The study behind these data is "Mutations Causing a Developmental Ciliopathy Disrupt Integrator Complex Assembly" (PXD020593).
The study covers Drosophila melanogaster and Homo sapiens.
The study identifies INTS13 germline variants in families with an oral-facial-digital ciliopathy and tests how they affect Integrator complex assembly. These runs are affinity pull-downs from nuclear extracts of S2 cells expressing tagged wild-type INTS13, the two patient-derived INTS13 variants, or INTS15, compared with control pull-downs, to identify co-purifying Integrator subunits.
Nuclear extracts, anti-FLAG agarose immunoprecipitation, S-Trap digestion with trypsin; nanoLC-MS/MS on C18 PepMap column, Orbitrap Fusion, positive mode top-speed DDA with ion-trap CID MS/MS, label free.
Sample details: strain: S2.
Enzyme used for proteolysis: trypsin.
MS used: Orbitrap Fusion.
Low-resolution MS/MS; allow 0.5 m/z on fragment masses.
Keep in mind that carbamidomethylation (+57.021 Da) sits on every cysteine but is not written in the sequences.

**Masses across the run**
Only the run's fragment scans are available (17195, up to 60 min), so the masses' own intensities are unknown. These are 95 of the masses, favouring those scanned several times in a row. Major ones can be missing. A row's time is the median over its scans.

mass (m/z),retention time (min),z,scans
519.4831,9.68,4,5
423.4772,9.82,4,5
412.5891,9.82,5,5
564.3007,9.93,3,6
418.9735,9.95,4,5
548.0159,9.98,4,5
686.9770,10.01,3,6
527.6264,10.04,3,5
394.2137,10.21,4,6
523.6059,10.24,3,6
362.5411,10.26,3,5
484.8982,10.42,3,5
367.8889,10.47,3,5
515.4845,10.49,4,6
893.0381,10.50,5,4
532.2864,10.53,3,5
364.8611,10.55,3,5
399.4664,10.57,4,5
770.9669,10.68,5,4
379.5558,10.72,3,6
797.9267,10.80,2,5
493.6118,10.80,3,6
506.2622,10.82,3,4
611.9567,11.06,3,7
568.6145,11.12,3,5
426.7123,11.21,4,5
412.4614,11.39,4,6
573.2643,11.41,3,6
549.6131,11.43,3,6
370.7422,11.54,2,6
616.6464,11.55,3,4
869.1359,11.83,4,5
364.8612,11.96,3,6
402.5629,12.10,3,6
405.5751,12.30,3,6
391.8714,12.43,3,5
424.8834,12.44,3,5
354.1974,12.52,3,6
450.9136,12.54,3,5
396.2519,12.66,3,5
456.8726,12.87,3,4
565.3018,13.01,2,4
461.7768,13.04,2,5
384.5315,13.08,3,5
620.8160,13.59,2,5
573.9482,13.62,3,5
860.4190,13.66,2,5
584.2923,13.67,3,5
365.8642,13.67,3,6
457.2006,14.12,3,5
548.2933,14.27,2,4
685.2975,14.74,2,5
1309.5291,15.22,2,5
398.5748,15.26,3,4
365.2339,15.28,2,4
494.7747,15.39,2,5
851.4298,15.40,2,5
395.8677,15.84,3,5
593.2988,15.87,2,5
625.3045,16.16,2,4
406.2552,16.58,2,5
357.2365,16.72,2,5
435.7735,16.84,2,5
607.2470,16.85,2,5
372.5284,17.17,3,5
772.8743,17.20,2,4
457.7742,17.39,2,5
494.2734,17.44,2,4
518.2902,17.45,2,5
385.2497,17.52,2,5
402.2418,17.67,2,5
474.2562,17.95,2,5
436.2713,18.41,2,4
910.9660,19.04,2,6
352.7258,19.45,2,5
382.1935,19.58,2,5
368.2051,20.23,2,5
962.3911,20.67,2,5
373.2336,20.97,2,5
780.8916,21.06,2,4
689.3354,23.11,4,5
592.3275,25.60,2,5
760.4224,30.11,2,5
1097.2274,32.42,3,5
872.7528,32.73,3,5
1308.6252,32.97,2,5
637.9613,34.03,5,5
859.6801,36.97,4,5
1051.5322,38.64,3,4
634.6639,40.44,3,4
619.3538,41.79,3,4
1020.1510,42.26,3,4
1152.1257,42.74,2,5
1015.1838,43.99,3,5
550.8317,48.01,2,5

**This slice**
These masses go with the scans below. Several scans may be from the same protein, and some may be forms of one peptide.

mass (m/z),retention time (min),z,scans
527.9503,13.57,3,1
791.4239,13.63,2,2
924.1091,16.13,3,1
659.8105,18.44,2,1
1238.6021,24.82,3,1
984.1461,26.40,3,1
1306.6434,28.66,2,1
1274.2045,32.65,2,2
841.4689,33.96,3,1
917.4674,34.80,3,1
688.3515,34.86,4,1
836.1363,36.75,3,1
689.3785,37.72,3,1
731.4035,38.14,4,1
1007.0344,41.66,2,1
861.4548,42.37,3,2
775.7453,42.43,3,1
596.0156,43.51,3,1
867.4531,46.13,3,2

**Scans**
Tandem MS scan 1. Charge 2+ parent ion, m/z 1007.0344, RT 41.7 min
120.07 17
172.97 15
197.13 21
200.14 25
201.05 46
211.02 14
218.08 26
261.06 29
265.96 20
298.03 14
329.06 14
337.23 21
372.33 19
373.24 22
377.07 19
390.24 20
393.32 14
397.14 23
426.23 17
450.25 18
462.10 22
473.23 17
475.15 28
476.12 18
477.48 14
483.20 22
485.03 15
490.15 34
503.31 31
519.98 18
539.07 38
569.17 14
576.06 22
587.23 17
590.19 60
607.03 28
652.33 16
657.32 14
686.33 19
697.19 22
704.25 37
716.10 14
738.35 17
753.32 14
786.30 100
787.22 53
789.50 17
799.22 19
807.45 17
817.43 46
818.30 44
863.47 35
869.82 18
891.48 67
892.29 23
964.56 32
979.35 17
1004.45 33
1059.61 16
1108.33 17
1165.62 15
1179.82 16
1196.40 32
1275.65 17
Assignment: ETNFIVLHIQDLNVTEK (40%)
Protein: Uncharacterized protein, isoform B (Dmel\CG4467, Q0KI25), if the peptide is right
What each peak is:
ion	m/z
y3	377.07
y4	476.12
y5	590.19
y10	1196.40
b6	704.25
b7	817.43
b4-NH3	475.15
b5-H2O	587.23
b6-H2O or y6-NH3	686.33
Imm-F	120.07

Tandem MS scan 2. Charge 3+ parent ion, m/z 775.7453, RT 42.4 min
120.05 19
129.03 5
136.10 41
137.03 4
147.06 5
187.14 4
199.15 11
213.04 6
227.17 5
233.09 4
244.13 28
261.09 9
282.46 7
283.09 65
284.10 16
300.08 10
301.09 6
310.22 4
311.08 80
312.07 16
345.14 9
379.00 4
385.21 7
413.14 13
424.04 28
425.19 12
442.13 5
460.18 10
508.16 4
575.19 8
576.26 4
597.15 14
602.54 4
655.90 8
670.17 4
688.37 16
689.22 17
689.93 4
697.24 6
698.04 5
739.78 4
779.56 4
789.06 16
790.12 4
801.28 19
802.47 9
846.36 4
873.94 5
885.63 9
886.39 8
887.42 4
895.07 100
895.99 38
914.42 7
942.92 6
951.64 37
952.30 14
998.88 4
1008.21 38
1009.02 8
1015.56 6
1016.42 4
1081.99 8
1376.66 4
Assignment: YFILPDSLPLETLLIDDTPK with a sodium ion in place of a proton (+21.982 Da); the site is not settled (90%)
Protein: Probable small nuclear ribonucleoprotein Sm D1 (SmD1, Q9VU02)
What each peak is:
ion	m/z
y1	147.06
y2	244.13
y3	345.14
y4	460.18
y5	575.19
y6	688.37
y7	801.28
y8	914.42
y9	1015.56
y9++	508.16
y12	1376.66
y12++	689.22
y14++	789.06
y15++	846.36
y16++	895.07
y17++	951.64
y18++	1008.21
b2	311.08
b3	424.04
b11++	655.90
y1-H2O	129.03
y2-NH3	227.17
y4-H2O	442.13
a2	283.09
Imm-F	120.05
Imm-Y	136.10
y7 isotope	802.47
y9 isotope	1016.42

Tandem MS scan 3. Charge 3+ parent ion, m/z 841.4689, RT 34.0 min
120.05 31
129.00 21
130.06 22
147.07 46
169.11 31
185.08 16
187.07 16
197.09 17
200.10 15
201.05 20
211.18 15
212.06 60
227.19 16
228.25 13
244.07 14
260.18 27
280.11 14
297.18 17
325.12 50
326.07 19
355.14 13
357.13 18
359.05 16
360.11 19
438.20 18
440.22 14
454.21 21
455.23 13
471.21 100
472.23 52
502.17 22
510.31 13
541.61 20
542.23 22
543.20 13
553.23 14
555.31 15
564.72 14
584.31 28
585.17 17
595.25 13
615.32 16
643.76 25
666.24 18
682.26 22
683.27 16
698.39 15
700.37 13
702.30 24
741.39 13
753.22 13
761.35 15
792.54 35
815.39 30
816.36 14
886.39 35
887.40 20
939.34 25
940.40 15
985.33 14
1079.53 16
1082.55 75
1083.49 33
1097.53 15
Assignment: DKDPLLASVPSIGM[Oxidation]PVALATQALAK (99%)
Protein: Precursor RNA processing 3, isoform A (Prp3, Q9VW52)
What each peak is:
ion	m/z
y1	147.07
y7	702.30
y8	815.39
y9	886.39
y11	1082.55
y12++	615.32
y13++	643.76
y14++	700.37
y16++	792.54
b2	244.07
b3	359.05
b6	682.26
b7	753.22
b9	939.34
y1-H2O	129.00
y2-NH3	201.05
y8 isotope	816.36
y9 isotope	887.40
b9 isotope	940.40
y11 isotope	1083.49

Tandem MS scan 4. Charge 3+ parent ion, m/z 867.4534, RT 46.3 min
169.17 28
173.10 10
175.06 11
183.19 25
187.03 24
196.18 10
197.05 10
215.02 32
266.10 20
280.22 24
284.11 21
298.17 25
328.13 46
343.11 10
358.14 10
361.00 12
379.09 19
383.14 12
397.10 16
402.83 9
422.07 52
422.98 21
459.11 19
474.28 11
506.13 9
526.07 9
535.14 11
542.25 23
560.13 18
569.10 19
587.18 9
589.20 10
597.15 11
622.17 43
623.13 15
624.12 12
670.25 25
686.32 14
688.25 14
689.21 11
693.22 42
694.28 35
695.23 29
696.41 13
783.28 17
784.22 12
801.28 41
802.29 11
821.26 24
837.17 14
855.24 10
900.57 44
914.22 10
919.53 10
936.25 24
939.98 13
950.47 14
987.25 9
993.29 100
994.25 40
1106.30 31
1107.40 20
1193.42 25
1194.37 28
Assignment: no confident match

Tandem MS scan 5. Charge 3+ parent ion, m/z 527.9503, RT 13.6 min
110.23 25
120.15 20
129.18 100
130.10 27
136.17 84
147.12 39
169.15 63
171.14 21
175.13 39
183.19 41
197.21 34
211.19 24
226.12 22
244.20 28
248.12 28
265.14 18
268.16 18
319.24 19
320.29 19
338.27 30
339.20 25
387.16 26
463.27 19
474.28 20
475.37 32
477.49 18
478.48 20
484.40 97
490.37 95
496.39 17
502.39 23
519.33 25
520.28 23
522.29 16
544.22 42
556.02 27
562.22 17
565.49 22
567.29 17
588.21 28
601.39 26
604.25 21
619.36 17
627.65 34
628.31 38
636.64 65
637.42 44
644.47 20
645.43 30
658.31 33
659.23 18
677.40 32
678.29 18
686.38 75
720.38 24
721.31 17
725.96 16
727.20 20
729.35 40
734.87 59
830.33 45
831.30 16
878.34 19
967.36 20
Assignment: LPVAAYHTANPQATK (99%)
Protein: Protein MBD-R2 (MBD-R2, Q9VGA4)
What each peak is:
ion	m/z
y1	147.12
y2	248.12
y3	319.24
y5	544.22
y6	658.31
y7	729.35
y8	830.33
y9	967.36
y9++	484.40
y11++	601.39
y12++	636.64
y13++	686.38
y14++	734.87
y14+++	490.37
b2	211.19
y14-H2O++	725.96
a2	183.19
Imm-Y	136.17
y6 isotope	659.23
y8 isotope	831.30

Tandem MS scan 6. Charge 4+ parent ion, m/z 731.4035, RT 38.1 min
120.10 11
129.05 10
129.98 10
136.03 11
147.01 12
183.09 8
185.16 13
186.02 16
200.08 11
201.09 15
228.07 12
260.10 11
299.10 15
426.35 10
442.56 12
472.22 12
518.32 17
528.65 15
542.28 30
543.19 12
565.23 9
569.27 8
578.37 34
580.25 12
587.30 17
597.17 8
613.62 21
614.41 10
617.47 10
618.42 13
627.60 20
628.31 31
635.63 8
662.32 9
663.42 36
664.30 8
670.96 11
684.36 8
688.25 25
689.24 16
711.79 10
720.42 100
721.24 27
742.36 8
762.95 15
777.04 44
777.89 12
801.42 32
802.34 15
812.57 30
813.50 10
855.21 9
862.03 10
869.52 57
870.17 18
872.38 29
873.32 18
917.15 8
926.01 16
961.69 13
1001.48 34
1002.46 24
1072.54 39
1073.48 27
Assignment: VIKHEEGGYAAVANIANLAEALTDIVIK (99%)
Protein: LD24482p (Dref, Q86NK7)
What each peak is:
ion	m/z
y1	147.01
y2	260.10
y4	472.22
y5	587.30
y6	688.25
y7	801.42
y8	872.38
y9	1001.48
y10	1072.54
y14++	742.36
b11++	578.37
b12++	628.31
b13++	663.42
b14++	720.42
b15++	777.04
b16++	812.57
b17++	869.52
b18++	926.01
b19++	961.69
y1-H2O	129.05
y5-H2O	569.27
b18-H2O++	917.15
a2	185.16
Imm-Y	136.03
y7 isotope	802.34
y8 isotope	873.32
y9 isotope	1002.46
y10 isotope	1073.48

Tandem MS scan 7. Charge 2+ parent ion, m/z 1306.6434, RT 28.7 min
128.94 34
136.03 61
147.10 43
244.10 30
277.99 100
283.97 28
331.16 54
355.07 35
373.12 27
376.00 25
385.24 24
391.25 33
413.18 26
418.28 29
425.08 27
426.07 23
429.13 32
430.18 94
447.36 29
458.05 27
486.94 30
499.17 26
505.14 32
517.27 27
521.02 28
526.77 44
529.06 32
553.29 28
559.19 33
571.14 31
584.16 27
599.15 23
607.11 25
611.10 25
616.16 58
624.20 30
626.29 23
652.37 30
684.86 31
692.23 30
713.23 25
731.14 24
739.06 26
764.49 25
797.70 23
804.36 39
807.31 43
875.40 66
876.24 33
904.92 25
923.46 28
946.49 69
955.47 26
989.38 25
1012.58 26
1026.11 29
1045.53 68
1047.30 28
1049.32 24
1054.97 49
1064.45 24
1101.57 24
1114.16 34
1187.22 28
Assignment: YNINFGGVGEGESNEVAATSSVVAIK (99%)
Protein: LD24482p (Dref, Q86NK7)
What each peak is:
ion	m/z
y1	147.10
y3	331.16
y4	430.18
y8	804.36
y9	875.40
y10	946.49
y11	1045.53
y22++	1054.97
b2	277.99
b3	391.25
b4	505.14
b5	652.37
y1-H2O	128.94
y4-NH3	413.18
b3-H2O	373.12
b6-NH3	692.23
a5	624.20
y9 isotope	876.24

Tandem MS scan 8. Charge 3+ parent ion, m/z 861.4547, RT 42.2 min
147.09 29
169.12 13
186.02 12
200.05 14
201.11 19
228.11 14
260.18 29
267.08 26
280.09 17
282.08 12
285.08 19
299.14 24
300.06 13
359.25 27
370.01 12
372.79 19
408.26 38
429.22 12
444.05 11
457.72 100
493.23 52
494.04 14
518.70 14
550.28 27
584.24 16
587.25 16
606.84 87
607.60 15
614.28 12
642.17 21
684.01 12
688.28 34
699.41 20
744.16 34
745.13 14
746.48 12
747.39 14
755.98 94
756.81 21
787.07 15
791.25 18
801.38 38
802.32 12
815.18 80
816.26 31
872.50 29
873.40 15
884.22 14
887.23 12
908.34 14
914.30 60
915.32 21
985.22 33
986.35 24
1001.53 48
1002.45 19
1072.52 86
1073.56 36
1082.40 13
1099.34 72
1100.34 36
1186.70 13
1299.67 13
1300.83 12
Compared with scan 6, the neutral mass is about 340.24 Da lighter. The peaks in common include scan 6's y1, y2, y5, y6, y7, y8, y9 and y10. Moved by the same mass, divided by the ion's charge: that scan's b11++ to 408.26 (b8++ here), b12++ to 457.72 (b9++ here), b13++ to 493.23 (b10++ here), b14++ to 550.28 (b11++ here), b15++ to 606.84 (b12++ here).
Assignment: HEEGGYAAVANIANLAEALTDIVIK (99%)
Protein: LD24482p (Dref, Q86NK7)
What each peak is:
ion	m/z
y1	147.09
y2	260.18
y3	359.25
y5	587.25
y6	688.28
y7	801.38
y8	872.50
y9	1001.53
y10	1072.52
y12	1299.67
b2	267.08
b7	744.16
b7++	372.79
b8	815.18
b8++	408.26
b9	914.30
b9++	457.72
b10	985.22
b10++	493.23
b11	1099.34
b11++	550.28
b12++	606.84
b13++	642.17
b14++	699.41
b15++	755.98
b16++	791.25
b11-NH3	1082.40
b7 isotope	745.13
y7 isotope	802.32
b8 isotope	816.26
y8 isotope	873.40
b9 isotope	915.32
b10 isotope	986.35
y9 isotope	1002.45
y10 isotope	1073.56
b11 isotope	1100.34
y12 isotope	1300.83

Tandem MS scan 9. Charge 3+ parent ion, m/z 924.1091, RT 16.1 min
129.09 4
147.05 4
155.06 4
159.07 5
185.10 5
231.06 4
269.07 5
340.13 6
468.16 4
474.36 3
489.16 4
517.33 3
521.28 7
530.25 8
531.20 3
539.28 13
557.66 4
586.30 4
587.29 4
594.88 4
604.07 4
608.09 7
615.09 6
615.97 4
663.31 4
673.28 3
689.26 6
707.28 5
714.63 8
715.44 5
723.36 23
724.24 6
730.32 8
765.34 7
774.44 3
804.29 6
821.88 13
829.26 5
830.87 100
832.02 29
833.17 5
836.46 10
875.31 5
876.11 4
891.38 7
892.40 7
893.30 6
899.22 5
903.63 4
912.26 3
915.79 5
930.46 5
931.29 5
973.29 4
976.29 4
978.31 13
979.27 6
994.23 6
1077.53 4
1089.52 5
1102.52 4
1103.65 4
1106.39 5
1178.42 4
Assignment: ALQHASVEGTTETPGNAQSSTNDDVIK (99%)
Protein: Protein MBD-R2 (MBD-R2, Q9VGA4)
What each peak is:
ion	m/z
y1	147.05
y4	474.36
y7	804.29
y8	891.38
y9	978.31
y10	1106.39
y14++	723.36
b2	185.10
b5	521.28
b6	608.09
b7	707.28
b8	836.46
b10	994.23
b13++	663.31
b7-H2O	689.26
b9-H2O	875.31
b11-H2O++	539.28
y14-H2O++ or y14-NH3++	714.63
y9 isotope	979.27

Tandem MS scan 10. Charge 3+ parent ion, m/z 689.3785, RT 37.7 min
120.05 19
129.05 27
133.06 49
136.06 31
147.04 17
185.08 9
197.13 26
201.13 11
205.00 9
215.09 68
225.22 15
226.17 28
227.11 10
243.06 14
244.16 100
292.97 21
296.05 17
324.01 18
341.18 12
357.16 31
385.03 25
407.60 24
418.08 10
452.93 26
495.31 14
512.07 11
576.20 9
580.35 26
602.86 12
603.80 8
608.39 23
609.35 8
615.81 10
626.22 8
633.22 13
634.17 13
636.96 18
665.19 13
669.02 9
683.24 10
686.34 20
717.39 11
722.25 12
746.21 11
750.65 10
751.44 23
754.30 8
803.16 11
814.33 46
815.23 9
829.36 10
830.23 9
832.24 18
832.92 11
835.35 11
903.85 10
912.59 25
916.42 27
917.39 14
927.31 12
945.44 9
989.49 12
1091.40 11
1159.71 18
Assignment: EICYEVLGLLDKYLIPK (99%)
Protein: 14-3-3 protein zeta (14-3-3zeta, P29310)
What each peak is:
ion	m/z
y1	147.04
y2	244.16
y3	357.16
y5	633.22
y8	989.49
y8++	495.31
y10	1159.71
y10++	580.35
y11++	636.96
y12++	686.34
y13++	751.44
y14++	832.92
b2	243.06
b12++	717.39
y1-H2O	129.05
b3-H2O	385.03
a2	215.09
Imm-Y	136.06

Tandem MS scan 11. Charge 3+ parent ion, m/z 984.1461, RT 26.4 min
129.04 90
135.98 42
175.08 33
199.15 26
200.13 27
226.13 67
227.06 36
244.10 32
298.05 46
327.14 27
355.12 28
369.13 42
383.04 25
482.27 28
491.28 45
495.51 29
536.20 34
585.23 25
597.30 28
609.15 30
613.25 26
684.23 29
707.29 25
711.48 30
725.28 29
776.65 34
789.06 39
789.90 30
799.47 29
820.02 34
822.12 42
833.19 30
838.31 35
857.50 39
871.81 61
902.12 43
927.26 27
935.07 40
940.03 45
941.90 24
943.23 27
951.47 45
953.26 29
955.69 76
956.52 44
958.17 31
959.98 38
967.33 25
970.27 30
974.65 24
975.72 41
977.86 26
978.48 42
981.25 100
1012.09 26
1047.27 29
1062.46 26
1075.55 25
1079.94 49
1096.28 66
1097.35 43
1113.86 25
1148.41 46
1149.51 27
Assignment: AKLEAPDLPNVPQPEAAIDPEECQYR (90%)
Protein: Protein MBD-R2 (MBD-R2, Q9VGA4)
What each peak is:
ion	m/z
y1	175.08
y7	981.25
y7++	491.28
y8	1096.28
y13++	789.06
y15++	902.12
y16++	951.47
y19++	1113.86
b2	200.13
b7	725.28
b8	838.31
b11	1148.41
b17++	871.81
b7-H2O	707.29
Imm-Y	135.98
y8 isotope	1097.35
b11 isotope	1149.51

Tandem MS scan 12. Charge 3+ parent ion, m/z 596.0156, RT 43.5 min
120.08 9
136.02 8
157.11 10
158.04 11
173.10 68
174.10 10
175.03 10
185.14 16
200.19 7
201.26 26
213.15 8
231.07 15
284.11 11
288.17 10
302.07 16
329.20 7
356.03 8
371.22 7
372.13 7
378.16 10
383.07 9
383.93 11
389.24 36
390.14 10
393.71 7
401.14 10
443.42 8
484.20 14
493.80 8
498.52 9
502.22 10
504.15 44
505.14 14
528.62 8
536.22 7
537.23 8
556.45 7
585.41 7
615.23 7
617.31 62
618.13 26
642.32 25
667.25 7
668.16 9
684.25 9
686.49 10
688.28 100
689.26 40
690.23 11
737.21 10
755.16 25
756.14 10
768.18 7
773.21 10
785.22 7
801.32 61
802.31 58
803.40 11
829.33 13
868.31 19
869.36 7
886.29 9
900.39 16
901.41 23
Assignment: TVTEALSALVIALDTLR (99%)
Protein: LD24482p (Dref, Q86NK7)
What each peak is:
ion	m/z
y2	288.17
y3	389.24
y4	504.15
y5	617.31
y6	688.28
y7	801.32
y7++	401.14
y8	900.39
b3	302.07
b5	502.22
b6	615.23
b8	773.21
b9	886.29
b12++	585.41
y1-H2O	157.11
y1-NH3	158.04
y3-H2O	371.22
b3-H2O	284.11
b7-H2O	684.25
b8-H2O++	378.16
a2	173.10
b5-H2O or b10-H2O++	484.20
y3 isotope	390.14
y4 isotope	505.14
y5 isotope	618.13
y6 isotope	689.26

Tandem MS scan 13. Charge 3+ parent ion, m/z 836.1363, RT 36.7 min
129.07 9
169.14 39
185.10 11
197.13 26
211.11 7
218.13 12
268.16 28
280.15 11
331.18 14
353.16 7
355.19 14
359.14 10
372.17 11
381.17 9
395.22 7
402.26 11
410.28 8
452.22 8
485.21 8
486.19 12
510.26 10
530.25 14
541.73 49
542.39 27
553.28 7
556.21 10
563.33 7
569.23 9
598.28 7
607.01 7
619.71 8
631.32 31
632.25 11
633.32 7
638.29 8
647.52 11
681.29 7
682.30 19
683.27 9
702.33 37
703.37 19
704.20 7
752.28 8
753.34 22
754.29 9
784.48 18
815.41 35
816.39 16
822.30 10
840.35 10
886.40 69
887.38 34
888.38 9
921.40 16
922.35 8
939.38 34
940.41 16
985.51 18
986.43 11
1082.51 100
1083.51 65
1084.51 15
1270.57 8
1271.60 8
Against scan 3, the neutral mass is about 16.00 Da lighter. Shared peaks include scan 3's b3, b6, b7, b9, y7, y8, y9 and y11. Moved by the same mass, divided by the ion's charge: that scan's y16++ to 784.48.
Assignment: DKDPLLASVPSIGMPVALATQALAK (99%)
Protein: Precursor RNA processing 3, isoform A (Prp3, Q9VW52)
What each peak is:
ion	m/z
y2	218.13
y3	331.18
y4	402.26
y5	530.25
y6	631.32
y7	702.33
y8	815.41
y9	886.40
y10	985.51
y11	1082.51
y11++	541.73
y13	1270.57
y16++	784.48
b3	359.14
b5	569.23
b6	682.30
b7	753.34
b8	840.35
b9	939.38
b13++	647.52
y1-H2O	129.07
y12-H2O++	598.28
b8-H2O	822.30
b9-H2O	921.40
b13-H2O++	638.29
b15-H2O++	752.28
y6 isotope	632.25
b6 isotope	683.27
y7 isotope	703.37
b7 isotope	754.29
y8 isotope	816.39
y9 isotope	887.38
b9 isotope	940.41
y10 isotope	986.43
y11 isotope	1083.51

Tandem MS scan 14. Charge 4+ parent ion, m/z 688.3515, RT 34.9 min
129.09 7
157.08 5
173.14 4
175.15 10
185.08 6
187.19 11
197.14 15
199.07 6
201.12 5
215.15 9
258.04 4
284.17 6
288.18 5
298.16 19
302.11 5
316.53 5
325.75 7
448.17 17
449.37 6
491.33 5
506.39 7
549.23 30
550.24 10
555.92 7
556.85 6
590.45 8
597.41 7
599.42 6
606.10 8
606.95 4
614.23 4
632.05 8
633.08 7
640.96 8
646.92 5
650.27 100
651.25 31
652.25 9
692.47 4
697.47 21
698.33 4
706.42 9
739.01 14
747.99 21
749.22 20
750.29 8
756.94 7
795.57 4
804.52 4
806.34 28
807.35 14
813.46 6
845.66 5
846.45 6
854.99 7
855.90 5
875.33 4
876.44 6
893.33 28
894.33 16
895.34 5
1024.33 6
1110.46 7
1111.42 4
Assignment: LTTPTYGDLNHLVSLTMSGVTTCLR (99%)
Protein: Tubulin beta-1 chain (betaTub56D, Q24560)
What each peak is:
ion	m/z
y1	175.15
y3	448.17
y4	549.23
y5	650.27
y5++	325.75
y7	806.34
y8	893.33
b2	215.15
b14++	756.94
b15++	813.46
y1-H2O	157.08
y8-H2O	875.33
y8-NH3	876.44
b2-H2O	197.14
b3-H2O	298.16
b14-H2O++	747.99
a2	187.19
a7	706.42
y4 isotope	550.24
y5 isotope	651.25
y7 isotope	807.35
y8 isotope	894.33

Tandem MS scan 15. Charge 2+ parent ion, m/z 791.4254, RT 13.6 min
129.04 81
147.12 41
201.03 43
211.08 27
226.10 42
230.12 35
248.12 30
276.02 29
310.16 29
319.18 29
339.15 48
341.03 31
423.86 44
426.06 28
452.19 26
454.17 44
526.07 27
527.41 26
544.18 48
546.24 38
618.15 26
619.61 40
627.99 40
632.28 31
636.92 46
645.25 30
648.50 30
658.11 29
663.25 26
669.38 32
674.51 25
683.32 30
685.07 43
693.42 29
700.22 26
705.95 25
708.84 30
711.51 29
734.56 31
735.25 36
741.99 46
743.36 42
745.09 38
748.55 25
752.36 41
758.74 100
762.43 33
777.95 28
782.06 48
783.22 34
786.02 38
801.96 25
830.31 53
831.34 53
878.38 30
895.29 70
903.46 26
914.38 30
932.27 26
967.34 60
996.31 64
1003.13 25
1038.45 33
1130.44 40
Same neutral mass as scan 5, at another charge and at about the same time. Shared peaks include scan 5's y1, y2, y3, y5, y6, y8, y9 and y12++.
Assignment: LPVAAYHTANPQATK (99%)
Protein: Protein MBD-R2 (MBD-R2, Q9VGA4)
What each peak is:
ion	m/z
y1	147.12
y2	248.12
y3	319.18
y5	544.18
y6	658.11
y8	830.31
y9	967.34
y10	1130.44
y12++	636.92
b2	211.08
b3	310.16
b5	452.19
b7	752.36
b10	1038.45
y1-H2O	129.04
prec-H2O++	782.06

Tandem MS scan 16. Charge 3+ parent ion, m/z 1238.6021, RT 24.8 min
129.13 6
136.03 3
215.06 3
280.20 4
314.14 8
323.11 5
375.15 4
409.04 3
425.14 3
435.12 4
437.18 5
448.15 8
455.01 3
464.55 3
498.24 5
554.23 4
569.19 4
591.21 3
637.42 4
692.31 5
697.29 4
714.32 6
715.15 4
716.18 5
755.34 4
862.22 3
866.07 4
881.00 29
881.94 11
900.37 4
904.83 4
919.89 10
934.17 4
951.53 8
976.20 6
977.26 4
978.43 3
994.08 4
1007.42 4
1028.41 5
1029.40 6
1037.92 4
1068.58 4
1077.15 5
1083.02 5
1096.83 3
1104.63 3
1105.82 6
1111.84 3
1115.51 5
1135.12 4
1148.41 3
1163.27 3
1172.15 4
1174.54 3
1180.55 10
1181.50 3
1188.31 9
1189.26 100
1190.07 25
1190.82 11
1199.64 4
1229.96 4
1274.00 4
Assignment: unassigned

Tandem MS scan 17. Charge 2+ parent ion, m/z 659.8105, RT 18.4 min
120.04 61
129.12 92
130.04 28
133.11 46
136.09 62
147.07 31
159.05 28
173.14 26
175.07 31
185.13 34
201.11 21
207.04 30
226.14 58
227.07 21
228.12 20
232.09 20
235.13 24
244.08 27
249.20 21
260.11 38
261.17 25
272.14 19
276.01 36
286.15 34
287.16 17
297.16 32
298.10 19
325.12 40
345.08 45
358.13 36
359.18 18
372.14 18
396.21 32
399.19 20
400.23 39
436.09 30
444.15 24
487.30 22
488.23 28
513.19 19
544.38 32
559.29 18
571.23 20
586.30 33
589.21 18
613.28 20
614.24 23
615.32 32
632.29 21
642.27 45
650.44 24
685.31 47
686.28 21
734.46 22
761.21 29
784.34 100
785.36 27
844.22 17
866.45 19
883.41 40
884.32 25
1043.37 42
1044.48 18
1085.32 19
Assignment: DCCVVVVEGGPK (99%)
Protein: Precursor RNA processing 3, isoform A (Prp3, Q9VW52)
What each peak is:
ion	m/z
y1	147.07
y2	244.08
y4	358.13
y5	487.30
y6	586.30
y7	685.31
y8	784.34
y9	883.41
y10	1043.37
b2	276.01
b3	436.09
y1-H2O	129.12
y2-H2O	226.14
y9-NH3	866.45
y7 isotope	686.28
y8 isotope	785.36
y9 isotope	884.32
y10 isotope	1044.48

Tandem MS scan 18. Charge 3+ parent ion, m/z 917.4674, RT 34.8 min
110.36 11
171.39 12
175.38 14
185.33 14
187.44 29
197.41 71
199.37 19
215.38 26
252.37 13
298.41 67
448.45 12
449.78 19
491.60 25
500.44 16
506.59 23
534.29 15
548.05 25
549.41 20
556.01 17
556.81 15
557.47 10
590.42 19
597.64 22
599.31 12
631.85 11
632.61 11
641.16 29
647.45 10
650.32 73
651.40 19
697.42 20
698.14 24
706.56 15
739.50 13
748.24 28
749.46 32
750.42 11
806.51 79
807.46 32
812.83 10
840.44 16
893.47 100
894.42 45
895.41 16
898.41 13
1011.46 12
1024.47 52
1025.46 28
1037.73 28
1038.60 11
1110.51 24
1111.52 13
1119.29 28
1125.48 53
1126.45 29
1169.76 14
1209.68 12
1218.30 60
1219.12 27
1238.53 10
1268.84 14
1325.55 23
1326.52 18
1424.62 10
Same neutral mass as scan 14, in a different charge state and at about the same time. Recurring here: scan 14's y3, y4, y5, y7 and y8.
Assignment: LTTPTYGDLNHLVSLTMSGVTTCLR (99%)
Protein: Tubulin beta-1 chain (betaTub56D, Q24560)
What each peak is:
ion	m/z
y3	448.45
y4	549.41
y5	650.32
y6	749.46
y7	806.51
y8	893.47
y9	1024.47
y10	1125.48
y11	1238.53
y12	1325.55
y13	1424.62
y19++	1037.73
y20++	1119.29
y21++	1169.76
y22++	1218.30
y23++	1268.84
y5 isotope	651.40
y6 isotope	750.42
y7 isotope	807.46
y8 isotope	894.42
y9 isotope	1025.46
y10 isotope	1126.45
y12 isotope	1326.52

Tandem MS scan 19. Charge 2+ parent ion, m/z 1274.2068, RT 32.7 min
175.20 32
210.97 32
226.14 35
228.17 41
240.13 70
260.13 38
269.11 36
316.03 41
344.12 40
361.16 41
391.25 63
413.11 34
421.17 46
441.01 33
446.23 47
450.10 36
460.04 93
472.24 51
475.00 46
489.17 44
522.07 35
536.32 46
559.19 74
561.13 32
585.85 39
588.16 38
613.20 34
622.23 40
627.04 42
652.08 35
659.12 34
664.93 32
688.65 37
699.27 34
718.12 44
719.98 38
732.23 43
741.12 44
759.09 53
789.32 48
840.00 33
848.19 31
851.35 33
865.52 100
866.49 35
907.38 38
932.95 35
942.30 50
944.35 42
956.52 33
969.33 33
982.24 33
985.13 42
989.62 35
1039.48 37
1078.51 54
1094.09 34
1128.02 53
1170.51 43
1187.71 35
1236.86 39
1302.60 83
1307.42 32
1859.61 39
Assignment: LKTKLDTLTILNSEHNHEVITK (35%); or KYETVIMPVFGIQVPFHISTIK (10%)
More than one peptide fits the precursor and some of the fragments.
What each peak is (best match):
ion	m/z
y3	361.16
y11	1307.42
b6	699.27

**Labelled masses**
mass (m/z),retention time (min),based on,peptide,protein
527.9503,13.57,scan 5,LPVAAYHTANPQATK,MBD-R2
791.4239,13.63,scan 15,LPVAAYHTANPQATK,MBD-R2
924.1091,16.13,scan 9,ALQHASVEGTTETPGNAQSSTNDDVIK,MBD-R2
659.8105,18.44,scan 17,DCCVVVVEGGPK,Prp3
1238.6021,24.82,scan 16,unassigned,-
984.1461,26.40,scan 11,AKLEAPDLPNVPQPEAAIDPEECQYR,MBD-R2
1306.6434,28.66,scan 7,YNINFGGVGEGESNEVAATSSVVAIK,Dref
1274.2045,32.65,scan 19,LKTKLDTLTILNSEHNHEVITK (only a guess),-
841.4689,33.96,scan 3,DKDPLLASVPSIGM[Oxidation]PVALATQALAK,Prp3
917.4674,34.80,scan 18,LTTPTYGDLNHLVSLTMSGVTTCLR,betaTub56D
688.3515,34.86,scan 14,LTTPTYGDLNHLVSLTMSGVTTCLR,betaTub56D
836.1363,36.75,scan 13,DKDPLLASVPSIGMPVALATQALAK,Prp3
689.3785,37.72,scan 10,EICYEVLGLLDKYLIPK,14-3-3zeta
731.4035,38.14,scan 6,VIKHEEGGYAAVANIANLAEALTDIVIK,Dref
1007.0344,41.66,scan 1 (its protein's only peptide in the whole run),ETNFIVLHIQDLNVTEK (only a guess),"Uncharacterized protein, isoform B (Q0KI25), if the peptide is right (rests on one peptide)"
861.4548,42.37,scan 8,HEEGGYAAVANIANLAEALTDIVIK,Dref
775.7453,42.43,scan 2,"YFILPDSLPLETLLIDDTPK, carrying a sodium ion in place of a proton (+21.982 Da) at an undetermined site",SmD1
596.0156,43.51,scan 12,TVTEALSALVIALDTLR,Dref
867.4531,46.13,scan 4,unassigned,-

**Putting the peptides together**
- Scans 3, 13 and 17: 2 peptides of Precursor RNA processing 3, isoform A (Prp3, Q9VW52). These scans cover residues 91-115 and 499-510 of its 598 residues.
- Scans 5, 9, 11 and 15: 3 peptides of Protein MBD-R2 (MBD-R2, Q9VGA4). These scans cover residues 100-126, 987-1001 and 1064-1089 of its 1169 residues.
- Scans 6, 7, 8 and 12: 4 peptides of LD24482p (Dref, Q86NK7). These scans cover residues 208-235, 464-480 and 563-588 of its 709 residues.